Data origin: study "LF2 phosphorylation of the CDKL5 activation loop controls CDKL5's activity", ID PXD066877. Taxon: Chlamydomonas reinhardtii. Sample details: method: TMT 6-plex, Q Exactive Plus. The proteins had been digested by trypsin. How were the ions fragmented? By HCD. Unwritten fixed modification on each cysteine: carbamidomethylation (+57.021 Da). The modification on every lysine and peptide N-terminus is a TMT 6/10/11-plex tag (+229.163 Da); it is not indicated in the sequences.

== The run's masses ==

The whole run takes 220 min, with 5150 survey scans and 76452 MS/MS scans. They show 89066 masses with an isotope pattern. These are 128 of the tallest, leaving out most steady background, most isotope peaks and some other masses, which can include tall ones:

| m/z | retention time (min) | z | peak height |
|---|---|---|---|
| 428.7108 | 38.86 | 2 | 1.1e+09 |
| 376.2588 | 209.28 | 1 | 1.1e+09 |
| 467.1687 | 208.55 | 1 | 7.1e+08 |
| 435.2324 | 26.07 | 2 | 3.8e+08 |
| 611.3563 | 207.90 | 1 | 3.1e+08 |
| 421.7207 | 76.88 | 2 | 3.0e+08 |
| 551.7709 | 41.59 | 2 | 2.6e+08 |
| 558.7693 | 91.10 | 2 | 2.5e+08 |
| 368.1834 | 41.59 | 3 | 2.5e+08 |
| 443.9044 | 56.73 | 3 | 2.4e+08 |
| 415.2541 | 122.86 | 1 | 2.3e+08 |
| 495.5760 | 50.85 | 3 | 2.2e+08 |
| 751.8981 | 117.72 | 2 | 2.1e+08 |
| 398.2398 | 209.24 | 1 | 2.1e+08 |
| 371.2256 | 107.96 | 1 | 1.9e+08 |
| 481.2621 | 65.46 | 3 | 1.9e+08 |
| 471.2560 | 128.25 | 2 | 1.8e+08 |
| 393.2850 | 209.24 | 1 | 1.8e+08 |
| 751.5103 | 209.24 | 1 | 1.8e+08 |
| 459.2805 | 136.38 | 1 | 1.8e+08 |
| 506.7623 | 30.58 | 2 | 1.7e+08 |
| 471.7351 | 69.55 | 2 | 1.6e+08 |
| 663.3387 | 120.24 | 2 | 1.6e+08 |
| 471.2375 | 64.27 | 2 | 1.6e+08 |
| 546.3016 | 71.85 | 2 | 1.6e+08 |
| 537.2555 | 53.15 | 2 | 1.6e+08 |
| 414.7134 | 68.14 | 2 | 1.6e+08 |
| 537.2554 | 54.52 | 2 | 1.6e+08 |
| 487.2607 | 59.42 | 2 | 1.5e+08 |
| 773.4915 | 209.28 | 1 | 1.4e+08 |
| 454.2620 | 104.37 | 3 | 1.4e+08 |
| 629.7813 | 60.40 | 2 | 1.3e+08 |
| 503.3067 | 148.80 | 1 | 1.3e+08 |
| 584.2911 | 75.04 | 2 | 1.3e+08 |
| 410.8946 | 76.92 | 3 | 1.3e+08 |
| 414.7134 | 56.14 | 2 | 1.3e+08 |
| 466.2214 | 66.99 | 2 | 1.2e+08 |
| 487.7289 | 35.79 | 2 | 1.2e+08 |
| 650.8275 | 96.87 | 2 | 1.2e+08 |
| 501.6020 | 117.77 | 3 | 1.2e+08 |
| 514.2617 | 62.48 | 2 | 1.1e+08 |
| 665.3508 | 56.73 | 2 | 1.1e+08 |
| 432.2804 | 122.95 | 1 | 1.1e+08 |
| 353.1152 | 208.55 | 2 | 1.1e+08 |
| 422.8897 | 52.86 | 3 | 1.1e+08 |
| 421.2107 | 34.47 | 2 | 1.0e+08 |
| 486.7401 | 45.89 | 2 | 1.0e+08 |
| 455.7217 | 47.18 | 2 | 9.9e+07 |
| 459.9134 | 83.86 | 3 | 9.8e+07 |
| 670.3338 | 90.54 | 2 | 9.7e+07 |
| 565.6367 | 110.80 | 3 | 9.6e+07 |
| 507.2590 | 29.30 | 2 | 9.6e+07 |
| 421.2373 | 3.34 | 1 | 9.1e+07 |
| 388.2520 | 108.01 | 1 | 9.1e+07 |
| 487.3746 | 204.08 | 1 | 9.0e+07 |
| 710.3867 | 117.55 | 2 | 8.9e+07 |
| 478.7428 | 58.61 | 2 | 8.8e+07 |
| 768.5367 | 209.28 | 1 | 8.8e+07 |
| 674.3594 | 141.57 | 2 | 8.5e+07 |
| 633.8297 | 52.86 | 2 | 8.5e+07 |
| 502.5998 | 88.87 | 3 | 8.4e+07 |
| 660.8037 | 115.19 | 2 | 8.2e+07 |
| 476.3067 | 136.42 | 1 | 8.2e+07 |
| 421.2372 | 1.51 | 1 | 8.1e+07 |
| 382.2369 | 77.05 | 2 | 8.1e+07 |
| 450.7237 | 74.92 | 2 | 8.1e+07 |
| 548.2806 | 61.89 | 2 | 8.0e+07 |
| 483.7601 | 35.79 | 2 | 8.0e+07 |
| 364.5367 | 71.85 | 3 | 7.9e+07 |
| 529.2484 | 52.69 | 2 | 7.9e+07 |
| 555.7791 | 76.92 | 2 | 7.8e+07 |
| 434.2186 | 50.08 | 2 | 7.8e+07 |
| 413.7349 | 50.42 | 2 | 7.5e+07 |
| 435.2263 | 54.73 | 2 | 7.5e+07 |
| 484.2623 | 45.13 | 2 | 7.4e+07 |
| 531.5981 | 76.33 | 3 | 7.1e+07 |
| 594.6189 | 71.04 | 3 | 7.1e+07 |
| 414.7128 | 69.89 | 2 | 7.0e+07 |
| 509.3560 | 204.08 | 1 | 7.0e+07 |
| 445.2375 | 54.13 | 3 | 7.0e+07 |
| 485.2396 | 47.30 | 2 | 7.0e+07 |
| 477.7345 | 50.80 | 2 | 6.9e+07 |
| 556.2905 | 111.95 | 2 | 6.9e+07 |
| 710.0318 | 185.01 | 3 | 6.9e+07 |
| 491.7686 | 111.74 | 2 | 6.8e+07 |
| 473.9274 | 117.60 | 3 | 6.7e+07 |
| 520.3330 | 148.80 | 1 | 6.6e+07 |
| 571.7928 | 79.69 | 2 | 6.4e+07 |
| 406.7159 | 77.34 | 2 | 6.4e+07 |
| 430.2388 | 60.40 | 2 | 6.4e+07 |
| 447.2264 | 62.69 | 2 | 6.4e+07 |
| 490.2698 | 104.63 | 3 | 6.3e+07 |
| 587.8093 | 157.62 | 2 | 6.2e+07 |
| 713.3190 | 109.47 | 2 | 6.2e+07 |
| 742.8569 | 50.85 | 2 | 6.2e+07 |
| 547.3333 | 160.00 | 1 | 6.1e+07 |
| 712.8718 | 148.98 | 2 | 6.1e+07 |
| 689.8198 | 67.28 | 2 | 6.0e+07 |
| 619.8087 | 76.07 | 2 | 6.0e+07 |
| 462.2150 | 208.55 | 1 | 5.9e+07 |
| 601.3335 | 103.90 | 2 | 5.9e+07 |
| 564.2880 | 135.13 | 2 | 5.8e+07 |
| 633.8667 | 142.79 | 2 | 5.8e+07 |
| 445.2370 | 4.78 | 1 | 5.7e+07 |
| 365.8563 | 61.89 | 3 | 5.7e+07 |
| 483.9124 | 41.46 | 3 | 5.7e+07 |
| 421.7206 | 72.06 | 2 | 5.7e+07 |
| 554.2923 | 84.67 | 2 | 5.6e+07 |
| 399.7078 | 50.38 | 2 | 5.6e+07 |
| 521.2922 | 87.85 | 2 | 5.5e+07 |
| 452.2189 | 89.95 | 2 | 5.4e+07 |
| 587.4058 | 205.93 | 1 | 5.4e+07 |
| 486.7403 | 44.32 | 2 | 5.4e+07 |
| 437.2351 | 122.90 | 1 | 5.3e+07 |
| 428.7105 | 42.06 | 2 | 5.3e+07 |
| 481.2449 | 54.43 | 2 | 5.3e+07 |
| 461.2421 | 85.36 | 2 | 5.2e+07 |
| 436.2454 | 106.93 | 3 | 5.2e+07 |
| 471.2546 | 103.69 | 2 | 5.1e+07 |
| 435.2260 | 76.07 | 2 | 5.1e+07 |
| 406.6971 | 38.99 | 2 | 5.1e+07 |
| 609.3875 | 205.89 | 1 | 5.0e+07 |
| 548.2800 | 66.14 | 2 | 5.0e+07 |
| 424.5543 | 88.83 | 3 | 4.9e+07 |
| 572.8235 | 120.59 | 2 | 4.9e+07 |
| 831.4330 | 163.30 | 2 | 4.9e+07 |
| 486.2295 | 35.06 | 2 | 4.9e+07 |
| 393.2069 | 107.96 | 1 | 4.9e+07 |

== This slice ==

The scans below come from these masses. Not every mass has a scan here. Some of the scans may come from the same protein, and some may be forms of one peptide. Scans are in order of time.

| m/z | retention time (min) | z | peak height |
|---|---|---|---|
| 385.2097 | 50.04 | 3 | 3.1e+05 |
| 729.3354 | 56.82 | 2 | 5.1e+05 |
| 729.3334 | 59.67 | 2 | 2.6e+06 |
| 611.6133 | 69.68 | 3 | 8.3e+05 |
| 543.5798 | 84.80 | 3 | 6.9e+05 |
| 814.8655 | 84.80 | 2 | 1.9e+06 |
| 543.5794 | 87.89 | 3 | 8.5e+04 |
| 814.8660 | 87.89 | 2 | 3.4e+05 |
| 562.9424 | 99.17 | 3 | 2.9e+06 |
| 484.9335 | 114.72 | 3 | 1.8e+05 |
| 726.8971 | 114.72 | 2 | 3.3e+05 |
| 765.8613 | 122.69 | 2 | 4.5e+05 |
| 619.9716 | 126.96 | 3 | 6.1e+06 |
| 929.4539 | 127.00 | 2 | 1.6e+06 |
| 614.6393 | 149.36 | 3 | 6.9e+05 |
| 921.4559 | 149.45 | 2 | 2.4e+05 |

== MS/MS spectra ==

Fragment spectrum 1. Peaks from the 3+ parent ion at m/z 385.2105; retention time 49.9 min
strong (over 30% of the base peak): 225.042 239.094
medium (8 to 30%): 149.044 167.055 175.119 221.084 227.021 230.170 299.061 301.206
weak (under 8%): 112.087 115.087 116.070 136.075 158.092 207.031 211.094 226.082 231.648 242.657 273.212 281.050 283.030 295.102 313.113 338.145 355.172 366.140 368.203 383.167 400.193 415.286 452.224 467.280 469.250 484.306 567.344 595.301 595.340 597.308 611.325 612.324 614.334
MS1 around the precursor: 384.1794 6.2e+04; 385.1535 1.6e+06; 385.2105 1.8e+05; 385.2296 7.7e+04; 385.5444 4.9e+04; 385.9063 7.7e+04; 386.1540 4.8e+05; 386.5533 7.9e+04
Fragment matches: immonium R-NH3 = 112.087, immonium Y = 136.075, y1-NH3+ = 158.092, y1+ = 175.119, tag ion = 230.170
Peptide: RYEETAR (about even) / GGGGGGHGGRR (less likely)
Source protein: UBC core domain-containing protein (CHLRE_16g693700v5, A8JBJ3), if the peptide is right

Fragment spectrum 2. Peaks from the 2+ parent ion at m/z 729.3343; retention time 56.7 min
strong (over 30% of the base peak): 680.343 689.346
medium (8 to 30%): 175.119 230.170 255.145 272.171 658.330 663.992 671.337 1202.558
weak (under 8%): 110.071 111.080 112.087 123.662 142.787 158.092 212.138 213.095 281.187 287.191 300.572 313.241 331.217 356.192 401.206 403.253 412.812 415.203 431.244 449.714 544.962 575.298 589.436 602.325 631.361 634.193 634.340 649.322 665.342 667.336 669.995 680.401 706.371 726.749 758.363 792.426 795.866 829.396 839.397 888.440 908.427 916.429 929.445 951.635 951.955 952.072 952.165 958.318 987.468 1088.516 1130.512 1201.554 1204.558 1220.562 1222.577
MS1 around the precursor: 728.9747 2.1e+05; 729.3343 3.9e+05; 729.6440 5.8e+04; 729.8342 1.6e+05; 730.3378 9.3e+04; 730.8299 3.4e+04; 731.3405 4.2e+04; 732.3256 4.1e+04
Fragment matches: immonium R-NH3 = 112.087, y1-NH3+ = 158.092, y1+ = 175.119, tag ion = 230.170, y2-NH3+ = 255.145, y2+ = 272.171, b1+ = 287.191, y3-NH3+ = 356.192, a3+ = 403.253, b3+ = 431.244, b5+ = 575.298, y6+ = 602.325, p-H3PO4++ = 680.343, b6+ = 689.346, b7-H3PO4+ = 758.363, b8-H3PO4+ = 829.396, b9-H3PO4+ = 916.429, y10-H3PO4+ = 929.445, b10-H3PO4+ = 987.468, b11-H3PO4+ = 1088.516
Peptide: GGSGSNS(ph)ASATPR (highly likely)
Source protein: Uncharacterized protein (CHLRE_03g159000v5, A0A2K3DW89)

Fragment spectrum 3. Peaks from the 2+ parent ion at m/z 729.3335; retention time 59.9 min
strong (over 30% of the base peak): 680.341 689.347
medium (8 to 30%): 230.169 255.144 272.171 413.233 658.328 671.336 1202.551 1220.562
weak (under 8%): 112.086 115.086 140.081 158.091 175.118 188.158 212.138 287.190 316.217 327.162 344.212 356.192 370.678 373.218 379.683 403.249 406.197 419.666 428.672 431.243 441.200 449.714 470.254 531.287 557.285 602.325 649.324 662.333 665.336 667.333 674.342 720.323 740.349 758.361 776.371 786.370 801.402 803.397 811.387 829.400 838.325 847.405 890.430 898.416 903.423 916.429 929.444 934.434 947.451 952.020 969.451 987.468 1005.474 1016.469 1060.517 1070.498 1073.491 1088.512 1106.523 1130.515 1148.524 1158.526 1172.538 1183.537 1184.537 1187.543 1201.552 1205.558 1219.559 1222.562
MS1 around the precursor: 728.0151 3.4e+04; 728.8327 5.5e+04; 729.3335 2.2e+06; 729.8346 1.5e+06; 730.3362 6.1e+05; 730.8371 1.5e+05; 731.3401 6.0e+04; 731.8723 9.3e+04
The same precursor as scan 2, but 3 min later. A modification may sit on another residue here, which would move the fragments between the two sites. The peaks in common include scan 2's b1+, y1+, y2+ and y6+.
Fragment matches: immonium R-NH3 = 112.086, y1-NH3+ = 158.091, y1+ = 175.118, tag ion = 230.169, y2-NH3+ = 255.144, y2+ = 272.171, b1+ = 287.190, a2+ = 316.217, b2+ = 344.212, y3-NH3+ = 356.192, y3+ = 373.218, b3-H3PO4+ = 413.233, b4-H3PO4+ = 470.254, y5+ = 531.287, b5-H3PO4+ = 557.285, y6+ = 602.325, p-H3PO4++ = 680.341, p-H2O++ = 720.323, b7-H3PO4+ = 758.361, y8-NH3+ = 786.370, y8+ = 803.397, b8-H3PO4+ = 829.400, b7-H2O+ = 838.325, y9+ = 890.430, b9-H3PO4+ = 916.429, y10-H2O+ = 929.444, y10+ = 947.451, b10-H3PO4+ = 987.468, y11-H3PO4+ = 1016.469, y12-H3PO4+ = 1073.491, b11-H3PO4+ = 1088.512
Peptide: GGS(ph)GSNSASATPR (almost certain)
Source protein: Uncharacterized protein (CHLRE_03g159000v5, A0A2K3DW89)

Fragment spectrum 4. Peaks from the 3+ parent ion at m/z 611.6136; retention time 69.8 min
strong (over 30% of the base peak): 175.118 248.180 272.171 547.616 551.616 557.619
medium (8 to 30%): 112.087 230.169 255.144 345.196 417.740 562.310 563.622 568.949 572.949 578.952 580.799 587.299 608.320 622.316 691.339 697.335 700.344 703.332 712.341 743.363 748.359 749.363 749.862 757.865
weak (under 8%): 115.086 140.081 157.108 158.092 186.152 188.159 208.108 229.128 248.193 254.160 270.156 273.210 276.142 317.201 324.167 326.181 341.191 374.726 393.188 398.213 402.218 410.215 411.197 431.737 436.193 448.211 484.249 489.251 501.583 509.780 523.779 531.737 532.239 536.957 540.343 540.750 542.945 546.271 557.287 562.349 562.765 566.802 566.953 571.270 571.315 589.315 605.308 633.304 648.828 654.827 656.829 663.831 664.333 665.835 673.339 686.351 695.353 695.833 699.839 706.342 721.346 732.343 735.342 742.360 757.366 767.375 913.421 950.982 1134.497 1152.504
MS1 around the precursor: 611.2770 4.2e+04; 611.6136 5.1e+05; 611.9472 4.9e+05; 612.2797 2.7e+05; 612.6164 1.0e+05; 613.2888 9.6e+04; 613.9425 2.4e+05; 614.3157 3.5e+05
Fragment matches: nothing assigned
Peptide: not identified

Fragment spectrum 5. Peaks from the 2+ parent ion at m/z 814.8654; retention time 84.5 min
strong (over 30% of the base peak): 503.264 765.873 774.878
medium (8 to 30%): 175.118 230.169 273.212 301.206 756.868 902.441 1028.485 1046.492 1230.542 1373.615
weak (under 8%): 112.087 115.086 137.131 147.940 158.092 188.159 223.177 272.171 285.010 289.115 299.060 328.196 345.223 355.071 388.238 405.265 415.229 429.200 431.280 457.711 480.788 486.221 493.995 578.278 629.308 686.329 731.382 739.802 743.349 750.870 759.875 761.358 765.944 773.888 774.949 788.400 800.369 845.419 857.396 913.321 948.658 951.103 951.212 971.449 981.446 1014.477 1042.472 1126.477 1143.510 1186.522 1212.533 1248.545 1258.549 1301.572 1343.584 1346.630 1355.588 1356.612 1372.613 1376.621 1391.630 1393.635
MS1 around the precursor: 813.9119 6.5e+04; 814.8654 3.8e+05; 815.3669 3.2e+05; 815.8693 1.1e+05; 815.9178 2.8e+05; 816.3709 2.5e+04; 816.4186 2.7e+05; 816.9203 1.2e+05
Fragment matches: immonium R-NH3 = 112.087, y1-NH3+ = 158.092, y1+ = 175.118, tag ion = 230.169, a1+ = 273.212, b1+ = 301.206, y3-NH3+ = 328.196, y3+ = 345.223, b2+ = 388.238, y4-NH3+ = 415.229, b3+ = 503.264, b5-H3PO4+ = 629.308, b6-H3PO4+ = 686.329, y9+ = 731.382, b7-H3PO4+ = 743.349, p-H3PO4++ = 765.873, y10+ = 788.400, b8-H3PO4+ = 800.369, y11+ = 845.419, b9-H3PO4+ = 857.396, y12+ = 902.441, y14-H3PO4+ = 1028.485, b12-H3PO4+ = 1042.472, y15-H3PO4+ = 1143.510, b14-H3PO4+ = 1186.522, y16-H3PO4+ = 1230.542
Peptide: ASDGS(ph)GGGGGGAGSGLR (almost certain)
Source protein: Uncharacterized protein (CHLRE_03g159000v5, A0A2K3DW89)

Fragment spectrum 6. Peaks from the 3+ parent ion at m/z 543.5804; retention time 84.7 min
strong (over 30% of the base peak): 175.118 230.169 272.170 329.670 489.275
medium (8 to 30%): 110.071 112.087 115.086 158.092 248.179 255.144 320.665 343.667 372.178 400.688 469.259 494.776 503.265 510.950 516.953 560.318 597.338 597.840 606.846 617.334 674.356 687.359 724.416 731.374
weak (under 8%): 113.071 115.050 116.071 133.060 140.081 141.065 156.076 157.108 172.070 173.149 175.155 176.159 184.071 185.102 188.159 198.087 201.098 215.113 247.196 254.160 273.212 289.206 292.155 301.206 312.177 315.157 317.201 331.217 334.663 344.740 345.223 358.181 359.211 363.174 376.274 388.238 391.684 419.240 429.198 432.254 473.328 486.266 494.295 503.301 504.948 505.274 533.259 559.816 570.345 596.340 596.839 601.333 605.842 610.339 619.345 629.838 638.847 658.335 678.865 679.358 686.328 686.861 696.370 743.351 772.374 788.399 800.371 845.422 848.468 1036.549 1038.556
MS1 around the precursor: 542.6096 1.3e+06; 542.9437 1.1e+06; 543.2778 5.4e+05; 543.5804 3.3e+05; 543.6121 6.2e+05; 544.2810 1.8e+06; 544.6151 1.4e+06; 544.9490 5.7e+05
Same neutral mass as scan 5, at another charge and at about the same time. Recurring here: that scan's b1+, b2+, b3+, y1+, y3+, y9+, y10+ and y11+.
Fragment matches: immonium R-NH3 = 112.087, y1-H2O+ = 157.108, y1-NH3+ = 158.092, GGG internal = 172.070, y1+ = 175.118, tag ion = 230.169, a1+ = 273.212, b1+ = 301.206, y3+ = 345.223, b2+ = 388.238, y4+ = 432.254, y5+ = 489.275, b3+ = 503.265, y6+ = 560.318, y7+ = 617.334, y8+ = 674.356, b6-H3PO4+ = 686.328, y9+ = 731.374, b7-H3PO4+ = 743.351, y10+ = 788.399, b8-H3PO4+ = 800.371, y11+ = 845.422
Peptide: ASDGS(ph)GGGGGGAGSGLR (almost certain)
Source protein: Uncharacterized protein (CHLRE_03g159000v5, A0A2K3DW89)

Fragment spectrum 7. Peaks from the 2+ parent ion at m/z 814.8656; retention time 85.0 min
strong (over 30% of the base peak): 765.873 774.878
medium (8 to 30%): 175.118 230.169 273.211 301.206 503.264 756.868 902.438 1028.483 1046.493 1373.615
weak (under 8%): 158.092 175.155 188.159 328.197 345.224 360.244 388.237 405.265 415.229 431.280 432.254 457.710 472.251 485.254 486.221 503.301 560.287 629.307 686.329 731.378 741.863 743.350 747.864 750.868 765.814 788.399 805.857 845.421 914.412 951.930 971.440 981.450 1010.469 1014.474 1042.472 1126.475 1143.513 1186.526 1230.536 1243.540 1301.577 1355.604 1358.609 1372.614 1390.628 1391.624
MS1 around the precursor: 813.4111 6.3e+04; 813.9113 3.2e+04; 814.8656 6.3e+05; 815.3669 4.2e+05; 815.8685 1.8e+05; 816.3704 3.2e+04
Same precursor as scan 5. The peaks in common include scan 5's b2+, b3+, y1+, y3+, y9+, y10+, y11+ and y12+.
Fragment matches: y1-NH3+ = 158.092, y1+ = 175.118, tag ion = 230.169, a1+ = 273.211, b1+ = 301.206, y3-NH3+ = 328.197, y3+ = 345.224, a2+ = 360.244, b2+ = 388.237, y4-NH3+ = 415.229, y4+ = 432.254, y5-NH3+ = 472.251, b3-H2O+ = 485.254, b3+ = 503.264, b4+ = 560.287, b5-H3PO4+ = 629.307, b6-H3PO4+ = 686.329, y9+ = 731.378, b7-H3PO4+ = 743.350, p-H3PO4++ = 765.873, y10+ = 788.399, p-H2O++ = 805.857, y11+ = 845.421, y12+ = 902.438, b10-H3PO4+ = 914.412, b11-H3PO4+ = 971.440, y14-H3PO4+ = 1028.483, b12-H3PO4+ = 1042.472, y15-H3PO4+ = 1143.513, b14-H3PO4+ = 1186.526, y16-H3PO4+ = 1230.536, b15-H3PO4+ = 1243.540
Peptide: ASDGS(ph)GGGGGGAGSGLR (almost certain)
Source protein: Uncharacterized protein (CHLRE_03g159000v5, A0A2K3DW89)

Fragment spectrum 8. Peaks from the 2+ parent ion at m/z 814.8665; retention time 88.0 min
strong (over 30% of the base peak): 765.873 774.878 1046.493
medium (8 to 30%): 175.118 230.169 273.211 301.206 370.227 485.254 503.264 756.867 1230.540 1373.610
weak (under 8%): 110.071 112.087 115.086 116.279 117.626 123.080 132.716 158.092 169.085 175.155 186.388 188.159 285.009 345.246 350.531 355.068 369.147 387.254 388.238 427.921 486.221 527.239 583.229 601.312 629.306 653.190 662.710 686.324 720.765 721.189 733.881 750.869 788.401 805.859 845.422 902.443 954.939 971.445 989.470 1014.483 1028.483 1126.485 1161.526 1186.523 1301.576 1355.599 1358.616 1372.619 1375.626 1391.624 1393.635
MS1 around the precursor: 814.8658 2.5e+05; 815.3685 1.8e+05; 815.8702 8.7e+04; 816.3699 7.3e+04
The same neutral mass as scan 6, in a different charge state, but 3 min later. A modification may sit on another residue here, which would move the fragments between the two sites. Recurring here: scan 6's b1+, y1+, y10+ and y11+.
Fragment matches: immonium R-NH3 = 112.087, y1-NH3+ = 158.092, y1+ = 175.118, tag ion = 230.169, a1+ = 273.211, b1+ = 301.206, b2-H3PO4+ = 370.227, b3-H3PO4+ = 485.254, b3+ = 583.229, b5-H3PO4+ = 629.306, b6-H3PO4+ = 686.324, p-H3PO4++ = 765.873, y10+ = 788.401, p-H2O++ = 805.859, y11+ = 845.422, y12+ = 902.443, y13+ = 989.470, y14-H2O+ = 1028.483, y14+ = 1046.493, y15+ = 1161.526, b14-H3PO4+ = 1186.523, y16-H3PO4+ = 1230.540
Peptide: AS(ph)DGSGGGGGGAGSGLR (almost certain)
Source protein: Uncharacterized protein (CHLRE_03g159000v5, A0A2K3DW89)

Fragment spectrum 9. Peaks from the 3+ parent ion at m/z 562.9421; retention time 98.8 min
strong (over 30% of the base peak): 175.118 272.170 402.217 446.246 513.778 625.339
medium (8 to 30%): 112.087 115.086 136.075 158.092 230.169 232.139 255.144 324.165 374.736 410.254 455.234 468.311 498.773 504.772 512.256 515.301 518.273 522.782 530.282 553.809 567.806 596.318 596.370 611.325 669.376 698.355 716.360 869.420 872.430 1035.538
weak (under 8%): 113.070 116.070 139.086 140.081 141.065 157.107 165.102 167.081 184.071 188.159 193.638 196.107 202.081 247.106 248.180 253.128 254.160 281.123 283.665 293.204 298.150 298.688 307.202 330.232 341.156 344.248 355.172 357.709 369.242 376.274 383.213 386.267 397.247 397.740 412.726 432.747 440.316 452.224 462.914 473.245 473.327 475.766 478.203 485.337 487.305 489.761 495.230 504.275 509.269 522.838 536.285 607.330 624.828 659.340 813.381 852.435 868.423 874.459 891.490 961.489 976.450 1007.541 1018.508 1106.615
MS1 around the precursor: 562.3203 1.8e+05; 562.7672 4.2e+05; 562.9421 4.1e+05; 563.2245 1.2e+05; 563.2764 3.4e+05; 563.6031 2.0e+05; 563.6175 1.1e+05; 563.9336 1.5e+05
Fragment matches: immonium R-NH3 = 112.087, immonium Y = 136.075, y1-H2O+ = 157.107, y1-NH3+ = 158.092, y1+ = 175.118, b1++ = 193.638, tag ion = 230.169, y2-H2O+ = 254.160, y2-NH3+ = 255.144, y2+ = 272.170, b3-NH3++ = 298.688, b3++ = 307.202, b1+ = 386.267, b5++ = 446.246, y5-H3PO4+ = 455.234, b2-NH3+ = 468.311, b2+ = 485.337, b6++ = 489.761, b7-H2O++ = 509.269, b7++ = 518.273, p-H3PO4+++ = 530.282, b8++ = 567.806, b9++ = 596.318, b3-NH3+ = 596.370, y7-H3PO4+ = 611.325, b10++ = 624.828, b11-H3PO4++ = 659.340, y8-H3PO4+ = 698.355, y9-H3PO4+ = 813.381, b5-NH3+ = 874.459, b5+ = 891.490, b6-NH3+ = 961.489, y10-H3PO4+ = 976.450, a7+ = 1007.541, b7-NH3+ = 1018.508, b7+ = 1035.538
Peptide: RVQYDSGVGGS(ph)PR (almost certain)
Source protein: Uncharacterized protein (CHLRE_03g159000v5, A0A2K3DW89)

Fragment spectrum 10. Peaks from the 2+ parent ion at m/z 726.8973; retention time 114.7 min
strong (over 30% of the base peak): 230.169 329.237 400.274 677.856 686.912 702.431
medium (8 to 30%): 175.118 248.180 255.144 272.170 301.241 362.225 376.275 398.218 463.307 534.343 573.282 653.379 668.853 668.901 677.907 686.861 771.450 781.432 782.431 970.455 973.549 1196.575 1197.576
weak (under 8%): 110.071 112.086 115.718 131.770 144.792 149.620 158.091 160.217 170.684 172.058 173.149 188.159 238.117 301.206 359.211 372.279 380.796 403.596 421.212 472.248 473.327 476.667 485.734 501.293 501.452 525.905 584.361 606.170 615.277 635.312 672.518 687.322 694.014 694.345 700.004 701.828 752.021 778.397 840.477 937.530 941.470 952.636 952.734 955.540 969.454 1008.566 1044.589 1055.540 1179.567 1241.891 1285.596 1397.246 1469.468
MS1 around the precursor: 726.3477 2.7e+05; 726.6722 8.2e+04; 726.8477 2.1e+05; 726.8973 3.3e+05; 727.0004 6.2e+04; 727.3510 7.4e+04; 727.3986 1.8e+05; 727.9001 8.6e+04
Fragment matches: tag ion = 230.169, a1+ = 301.241, b1+ = 329.237, a2+ = 372.279, y1+ = 376.275, b2+ = 400.274, y2+ = 463.307, y3+ = 534.343, b4+ = 584.361, b5-H3PO4+ = 653.379, p-H3PO4++ = 677.907, y5+ = 702.431, y6-H3PO4+ = 771.450, y8-H3PO4+ = 955.540
Peptide: VAPSS(ph)PAASK (almost certain)
Source protein: Cyclic nucleotide-binding domain-containing protein (CHLRE_01g050650v5, A0A2K3E811)

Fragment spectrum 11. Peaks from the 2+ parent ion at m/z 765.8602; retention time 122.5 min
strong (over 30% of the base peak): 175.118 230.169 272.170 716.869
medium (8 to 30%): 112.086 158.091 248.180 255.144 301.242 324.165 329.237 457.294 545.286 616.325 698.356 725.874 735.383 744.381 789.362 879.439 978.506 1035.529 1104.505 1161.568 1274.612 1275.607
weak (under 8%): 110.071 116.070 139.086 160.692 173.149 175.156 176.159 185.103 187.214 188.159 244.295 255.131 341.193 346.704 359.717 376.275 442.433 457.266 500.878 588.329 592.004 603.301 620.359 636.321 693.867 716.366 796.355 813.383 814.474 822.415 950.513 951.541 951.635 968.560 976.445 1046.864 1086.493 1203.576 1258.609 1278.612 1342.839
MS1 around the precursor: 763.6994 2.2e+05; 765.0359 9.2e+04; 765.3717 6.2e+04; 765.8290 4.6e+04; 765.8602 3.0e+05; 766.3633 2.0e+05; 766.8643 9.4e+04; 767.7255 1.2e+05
Compared with scan 9, this peptide measures about 156.10 Da lighter. Recurring here: scan 9's y1+ and y2+. Moved by the same mass: that scan's b2+ to 329.237 (b1+ here), b5+ to 735.383 (b4+ here), b7+ to 879.439 (b6+ here).
Fragment matches: immonium R-NH3 = 112.086, y1-NH3+ = 158.091, y1+ = 175.118, tag ion = 230.169, y2-NH3+ = 255.144, y2+ = 272.170, a1+ = 301.242, b1+ = 329.237, y3-H3PO4+ = 341.193, b2+ = 457.294, b3+ = 620.359, y8-H3PO4+ = 698.356, p-H3PO4++ = 716.869, b4+ = 735.383, y9-H3PO4+ = 813.383, b5+ = 822.415, b6+ = 879.439, a7+ = 950.513, y10-H3PO4+ = 976.445, b7+ = 978.506, b8+ = 1035.529, y11-H3PO4+ = 1104.505, b10-H3PO4+ = 1161.568
Peptide: VQYDSGVGGS(ph)PR (almost certain)
Source protein: Uncharacterized protein (CHLRE_03g159000v5, A0A2K3DW89)

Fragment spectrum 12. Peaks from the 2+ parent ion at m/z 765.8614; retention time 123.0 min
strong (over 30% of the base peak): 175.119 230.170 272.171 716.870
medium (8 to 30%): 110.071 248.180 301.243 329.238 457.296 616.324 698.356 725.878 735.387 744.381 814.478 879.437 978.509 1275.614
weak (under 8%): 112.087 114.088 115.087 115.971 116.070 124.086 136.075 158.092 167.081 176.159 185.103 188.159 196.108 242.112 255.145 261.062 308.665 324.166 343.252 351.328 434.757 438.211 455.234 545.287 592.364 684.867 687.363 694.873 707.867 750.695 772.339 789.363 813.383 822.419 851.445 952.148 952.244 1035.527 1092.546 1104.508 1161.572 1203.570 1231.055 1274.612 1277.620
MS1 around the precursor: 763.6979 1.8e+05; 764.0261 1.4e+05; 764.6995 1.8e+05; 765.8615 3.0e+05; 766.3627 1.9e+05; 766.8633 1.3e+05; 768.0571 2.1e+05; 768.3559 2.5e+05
Same precursor as scan 11. Recurring here: that scan's b2+, b4+, b5+, b6+, b7+, b8+, y1+ and y2+.
Fragment matches: immonium R-NH3 = 112.087, immonium Y = 136.075, y1-NH3+ = 158.092, y1+ = 175.119, tag ion = 230.170, y2-NH3+ = 255.145, y2+ = 272.171, a1+ = 301.243, b1+ = 329.238, y5-H3PO4+ = 455.234, b2+ = 457.296, a3+ = 592.364, y8-H3PO4+ = 698.356, p-H3PO4++ = 716.870, b4+ = 735.387, y9-H3PO4+ = 813.383, b5+ = 822.419, a6+ = 851.445, b6+ = 879.437, b7+ = 978.509, b8+ = 1035.527, b9+ = 1092.546, y11-H3PO4+ = 1104.508, b10-H3PO4+ = 1161.572
Peptide: VQYDSGVGGS(ph)PR (almost certain)
Source protein: Uncharacterized protein (CHLRE_03g159000v5, A0A2K3DW89)

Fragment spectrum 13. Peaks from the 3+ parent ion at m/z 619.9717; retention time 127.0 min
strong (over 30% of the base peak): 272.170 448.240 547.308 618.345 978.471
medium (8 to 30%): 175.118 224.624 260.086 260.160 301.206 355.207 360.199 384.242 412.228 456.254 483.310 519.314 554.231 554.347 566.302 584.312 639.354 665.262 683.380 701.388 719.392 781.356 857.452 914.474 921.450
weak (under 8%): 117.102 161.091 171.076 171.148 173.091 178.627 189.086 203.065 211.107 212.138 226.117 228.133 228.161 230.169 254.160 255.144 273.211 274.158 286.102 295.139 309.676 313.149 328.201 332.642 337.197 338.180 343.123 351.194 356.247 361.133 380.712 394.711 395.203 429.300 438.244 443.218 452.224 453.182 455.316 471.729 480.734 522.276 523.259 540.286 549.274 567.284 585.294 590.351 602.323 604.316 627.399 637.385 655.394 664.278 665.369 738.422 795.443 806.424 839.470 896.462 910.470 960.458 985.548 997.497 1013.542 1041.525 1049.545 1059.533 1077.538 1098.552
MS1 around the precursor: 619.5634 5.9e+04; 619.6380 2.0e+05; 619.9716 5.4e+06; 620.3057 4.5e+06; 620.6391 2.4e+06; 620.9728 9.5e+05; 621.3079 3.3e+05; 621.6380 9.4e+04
Fragment matches: TS-CO internal = 161.091, TS-H2O internal = 171.076, AT internal = 173.091, y1+ = 175.118, TS internal = 189.086, SD internal = 203.065, VQ internal = 228.133, tag ion = 230.169, y2-H2O+ = 254.160, y2-NH3+ = 255.144, SDG internal = 260.086, y2+ = 272.170, a1+ = 273.211, b1+ = 301.206, y5-H2O++ = 332.642, y3-H3PO4+ = 355.207, TSDG internal = 361.133, b2-CH4SO+ = 384.242, b2+ = 448.240, y3+ = 453.182, y4-H3PO4+ = 456.254, b3-CH4SO+ = 483.310, a3+ = 519.314, b3+ = 547.308, y4+ = 554.231, b4-CH4SO+ = 554.347, y5-H3PO4+ = 584.312, a4+ = 590.351, b4+ = 618.345, b5-CH4SO+ = 655.394, y5-H2O+ = 664.278, y5-NH3+ = 665.262, y6-H3PO4+ = 683.380, b5-H2O+ = 701.388, b5+ = 719.392, y6+ = 781.356, b6+ = 806.424, y8-H3PO4+ = 839.470, b7-CH4SO+ = 857.452, b8-CH4SO+ = 914.474, b7+ = 921.450, b8-H2O+ = 960.458, b8+ = 978.471, b9-CH4SO+ = 1013.542, y10-H3PO4+ = 1041.525, a9+ = 1049.545, b9-H2O+ = 1059.533, b9+ = 1077.538
Peptide: AM(ox)VATSDGVVQTT(ph)PR (almost certain)
Source protein: Uncharacterized protein (CHLRE_03g159000v5, A0A2K3DW89)

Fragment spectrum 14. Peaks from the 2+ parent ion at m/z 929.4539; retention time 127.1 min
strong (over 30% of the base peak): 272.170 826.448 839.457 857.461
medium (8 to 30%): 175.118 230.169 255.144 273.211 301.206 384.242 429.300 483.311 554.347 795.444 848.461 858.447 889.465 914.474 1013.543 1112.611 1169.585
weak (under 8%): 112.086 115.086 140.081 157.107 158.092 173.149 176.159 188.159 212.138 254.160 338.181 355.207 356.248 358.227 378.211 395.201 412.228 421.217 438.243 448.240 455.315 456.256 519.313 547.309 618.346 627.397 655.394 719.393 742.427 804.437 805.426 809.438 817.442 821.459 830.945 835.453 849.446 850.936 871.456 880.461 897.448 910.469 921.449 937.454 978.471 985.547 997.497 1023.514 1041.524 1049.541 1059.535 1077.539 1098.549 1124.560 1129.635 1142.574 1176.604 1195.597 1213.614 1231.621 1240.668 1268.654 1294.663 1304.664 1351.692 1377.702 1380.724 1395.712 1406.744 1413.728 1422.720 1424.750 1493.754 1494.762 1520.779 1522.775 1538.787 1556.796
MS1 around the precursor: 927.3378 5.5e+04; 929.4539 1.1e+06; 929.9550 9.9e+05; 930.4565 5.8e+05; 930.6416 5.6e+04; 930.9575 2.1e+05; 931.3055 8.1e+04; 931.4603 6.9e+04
Same neutral mass as scan 13, at another charge and at about the same time. Shared peaks include scan 13's b3+, b4+, b5+, b7+, b8+, b9+, y1+ and y2+.
Fragment matches: immonium R-NH3 = 112.086, y1-H2O+ = 157.107, y1-NH3+ = 158.092, y1+ = 175.118, tag ion = 230.169, y2-H2O+ = 254.160, y2-NH3+ = 255.144, y2+ = 272.170, a1+ = 273.211, b1+ = 301.206, y3-H3PO4+ = 355.207, b2-CH4SO+ = 384.242, b2+ = 448.240, y4-H3PO4+ = 456.256, b3-CH4SO+ = 483.311, a3+ = 519.313, b3+ = 547.309, b4-CH4SO+ = 554.347, b4+ = 618.346, b5-CH4SO+ = 655.394, b5+ = 719.393, b6-CH4SO+ = 742.427, p-H3PO4++ = 880.461, p-CH4SO++ = 897.448, b8-CH4SO+ = 914.474, b7+ = 921.449, y8+ = 937.454, b8+ = 978.471, b9-CH4SO+ = 1013.543, y10-H3PO4+ = 1041.524, a9+ = 1049.541, b9-H2O+ = 1059.535, b9+ = 1077.539, b10-CH4SO+ = 1112.611, y11-H3PO4+ = 1142.574, b10+ = 1176.604, y12-H3PO4+ = 1213.614, b11-CH4SO+ = 1240.668, b11+ = 1304.664
Peptide: AM(ox)VATSDGVVQTT(ph)PR (almost certain)
Source protein: Uncharacterized protein (CHLRE_03g159000v5, A0A2K3DW89)

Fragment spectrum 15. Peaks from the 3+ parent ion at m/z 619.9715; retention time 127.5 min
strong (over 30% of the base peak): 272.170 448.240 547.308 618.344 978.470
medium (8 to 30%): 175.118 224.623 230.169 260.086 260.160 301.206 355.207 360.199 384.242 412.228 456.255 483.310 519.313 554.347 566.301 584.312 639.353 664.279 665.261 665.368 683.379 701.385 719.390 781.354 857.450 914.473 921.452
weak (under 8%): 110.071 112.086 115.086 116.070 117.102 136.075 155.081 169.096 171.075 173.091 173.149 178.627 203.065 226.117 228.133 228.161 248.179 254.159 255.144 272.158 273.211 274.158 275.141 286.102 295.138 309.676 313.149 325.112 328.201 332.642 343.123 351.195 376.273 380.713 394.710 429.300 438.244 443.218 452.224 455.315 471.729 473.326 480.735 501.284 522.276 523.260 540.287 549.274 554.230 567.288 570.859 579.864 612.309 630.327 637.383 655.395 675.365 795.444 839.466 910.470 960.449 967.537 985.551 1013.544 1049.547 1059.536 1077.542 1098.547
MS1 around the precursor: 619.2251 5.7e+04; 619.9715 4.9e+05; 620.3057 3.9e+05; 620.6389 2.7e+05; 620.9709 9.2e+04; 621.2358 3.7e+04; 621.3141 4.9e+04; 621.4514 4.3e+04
Same neutral mass as scan 14, at another charge and at about the same time. The peaks in common include scan 14's b3+, b4+, b5+, b7+, b8+, b9+, y1+ and y2+.
Fragment matches: immonium R-NH3 = 112.086, AT-H2O internal = 155.081, AT internal = 173.091, y1+ = 175.118, SD internal = 203.065, VQ internal = 228.133, tag ion = 230.169, y2-H2O+ = 254.159, y2-NH3+ = 255.144, SDG internal = 260.086, VAT internal = 272.158, y2+ = 272.170, a1+ = 273.211, b1+ = 301.206, y5-H2O++ = 332.642, y3-H3PO4+ = 355.207, b2-CH4SO+ = 384.242, b2+ = 448.240, y4-H3PO4+ = 456.255, b3-CH4SO+ = 483.310, a3+ = 519.313, b3+ = 547.308, y4+ = 554.230, b4-CH4SO+ = 554.347, y5-H3PO4+ = 584.312, b4+ = 618.344, b5-CH4SO+ = 655.395, y5-H2O+ = 664.279, y5-NH3+ = 665.261, y6-H3PO4+ = 683.379, b5-H2O+ = 701.385, b5+ = 719.390, y6+ = 781.354, y8-H3PO4+ = 839.466, b7-CH4SO+ = 857.450, b8-CH4SO+ = 914.473, b7+ = 921.452, b8+ = 978.470, b9-CH4SO+ = 1013.544, a9+ = 1049.547, b9-H2O+ = 1059.536, b9+ = 1077.542
Peptide: AM(ox)VATSDGVVQTT(ph)PR (almost certain)
Source protein: Uncharacterized protein (CHLRE_03g159000v5, A0A2K3DW89)

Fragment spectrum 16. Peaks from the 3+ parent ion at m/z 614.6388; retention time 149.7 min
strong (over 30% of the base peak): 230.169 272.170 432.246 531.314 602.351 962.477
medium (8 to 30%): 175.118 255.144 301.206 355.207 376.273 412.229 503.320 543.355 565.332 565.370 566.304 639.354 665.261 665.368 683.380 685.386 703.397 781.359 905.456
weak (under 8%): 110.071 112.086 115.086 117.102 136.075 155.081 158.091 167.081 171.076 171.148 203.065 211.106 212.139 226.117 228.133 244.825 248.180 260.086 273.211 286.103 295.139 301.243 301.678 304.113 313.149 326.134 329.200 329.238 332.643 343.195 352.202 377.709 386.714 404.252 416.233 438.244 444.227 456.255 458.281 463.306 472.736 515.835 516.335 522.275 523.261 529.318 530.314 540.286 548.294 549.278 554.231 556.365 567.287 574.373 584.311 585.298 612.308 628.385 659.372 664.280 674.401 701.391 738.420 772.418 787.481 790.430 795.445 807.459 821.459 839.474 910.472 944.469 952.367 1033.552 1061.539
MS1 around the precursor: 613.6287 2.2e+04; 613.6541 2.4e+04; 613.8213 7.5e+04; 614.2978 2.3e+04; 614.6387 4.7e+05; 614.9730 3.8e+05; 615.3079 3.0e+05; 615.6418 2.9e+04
Relative to scan 15, the neutral mass is about 16.00 Da lighter. Recurring here: scan 15's b1+, y1+, y2+, y4+ and y6+. Moved by the same mass: that scan's b2+ to 432.246, b3+ to 531.314, b4+ to 602.351, b5+ to 703.397, b7+ to 905.456.
Fragment matches: immonium R-NH3 = 112.086, y1-NH3+ = 158.091, y1+ = 175.118, SD internal = 203.065, VQ internal = 228.133, tag ion = 230.169, y2-NH3+ = 255.144, SDG internal = 260.086, y2+ = 272.170, a1+ = 273.211, TSD-H2O internal = 286.103, b1+ = 301.206, TSD internal = 304.113, y5-H2O++ = 332.643, y3-H3PO4+ = 355.207, a2+ = 404.252, b2+ = 432.246, y4-H3PO4+ = 456.255, a3+ = 503.320, b3+ = 531.314, y4+ = 554.231, y5-H3PO4+ = 584.311, b4+ = 602.351, y5-H2O+ = 664.280, y5-NH3+ = 665.261, y6-H3PO4+ = 683.380, b5-H2O+ = 685.386, b5+ = 703.397, b6-H2O+ = 772.418, y6+ = 781.359, b6+ = 790.430, y8-H3PO4+ = 839.474, b7+ = 905.456, b8-H2O+ = 944.469, b8+ = 962.477, a9+ = 1033.552, b9+ = 1061.539
Peptide: AMVATSDGVVQTT(ph)PR (almost certain)
Source protein: Uncharacterized protein (CHLRE_03g159000v5, A0A2K3DW89)

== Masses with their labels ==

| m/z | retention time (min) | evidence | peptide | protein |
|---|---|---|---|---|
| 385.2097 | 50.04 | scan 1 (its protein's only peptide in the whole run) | RYEETAR (uncertain) | UBC core domain-containing protein (A8JBJ3), if the peptide is right (rests on one peptide) |
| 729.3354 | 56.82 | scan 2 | GGSGSNS(ph)ASATPR | Uncharacterized protein (A0A2K3DW89) |
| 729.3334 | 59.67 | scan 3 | GGS(ph)GSNSASATPR | Uncharacterized protein (A0A2K3DW89) |
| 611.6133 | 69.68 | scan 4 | unknown | - |
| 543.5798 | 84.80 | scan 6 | ASDGS(ph)GGGGGGAGSGLR | Uncharacterized protein (A0A2K3DW89) |
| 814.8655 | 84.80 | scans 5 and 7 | ASDGS(ph)GGGGGGAGSGLR | Uncharacterized protein (A0A2K3DW89) |
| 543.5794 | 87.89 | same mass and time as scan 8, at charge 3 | AS(ph)DGSGGGGGGAGSGLR | Uncharacterized protein (A0A2K3DW89) |
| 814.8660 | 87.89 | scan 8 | AS(ph)DGSGGGGGGAGSGLR | Uncharacterized protein (A0A2K3DW89) |
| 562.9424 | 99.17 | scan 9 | RVQYDSGVGGS(ph)PR | Uncharacterized protein (A0A2K3DW89) |
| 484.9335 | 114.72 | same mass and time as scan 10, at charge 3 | VAPSS(ph)PAASK | Cyclic nucleotide-binding domain-containing protein (A0A2K3E811) |
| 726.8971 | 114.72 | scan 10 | VAPSS(ph)PAASK | Cyclic nucleotide-binding domain-containing protein (A0A2K3E811) |
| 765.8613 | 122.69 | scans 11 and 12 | VQYDSGVGGS(ph)PR | Uncharacterized protein (A0A2K3DW89) |
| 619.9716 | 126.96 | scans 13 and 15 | AM(ox)VATSDGVVQTT(ph)PR | Uncharacterized protein (A0A2K3DW89) |
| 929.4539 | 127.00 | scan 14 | AM(ox)VATSDGVVQTT(ph)PR | Uncharacterized protein (A0A2K3DW89) |
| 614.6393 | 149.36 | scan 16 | AMVATSDGVVQTT(ph)PR | Uncharacterized protein (A0A2K3DW89) |
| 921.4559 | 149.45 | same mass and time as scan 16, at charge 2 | AMVATSDGVVQTT(ph)PR | Uncharacterized protein (A0A2K3DW89) |

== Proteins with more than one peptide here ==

- Scans 2, 3, 5, 6, 7, 8, 9, 11, 12, 13, 14, 15 and 16: 5 peptides of Uncharacterized protein (CHLRE_03g159000v5, A0A2K3DW89). These scans cover residues 112-124, 191-203, 352-368 and 960-974 of its 1798 residues.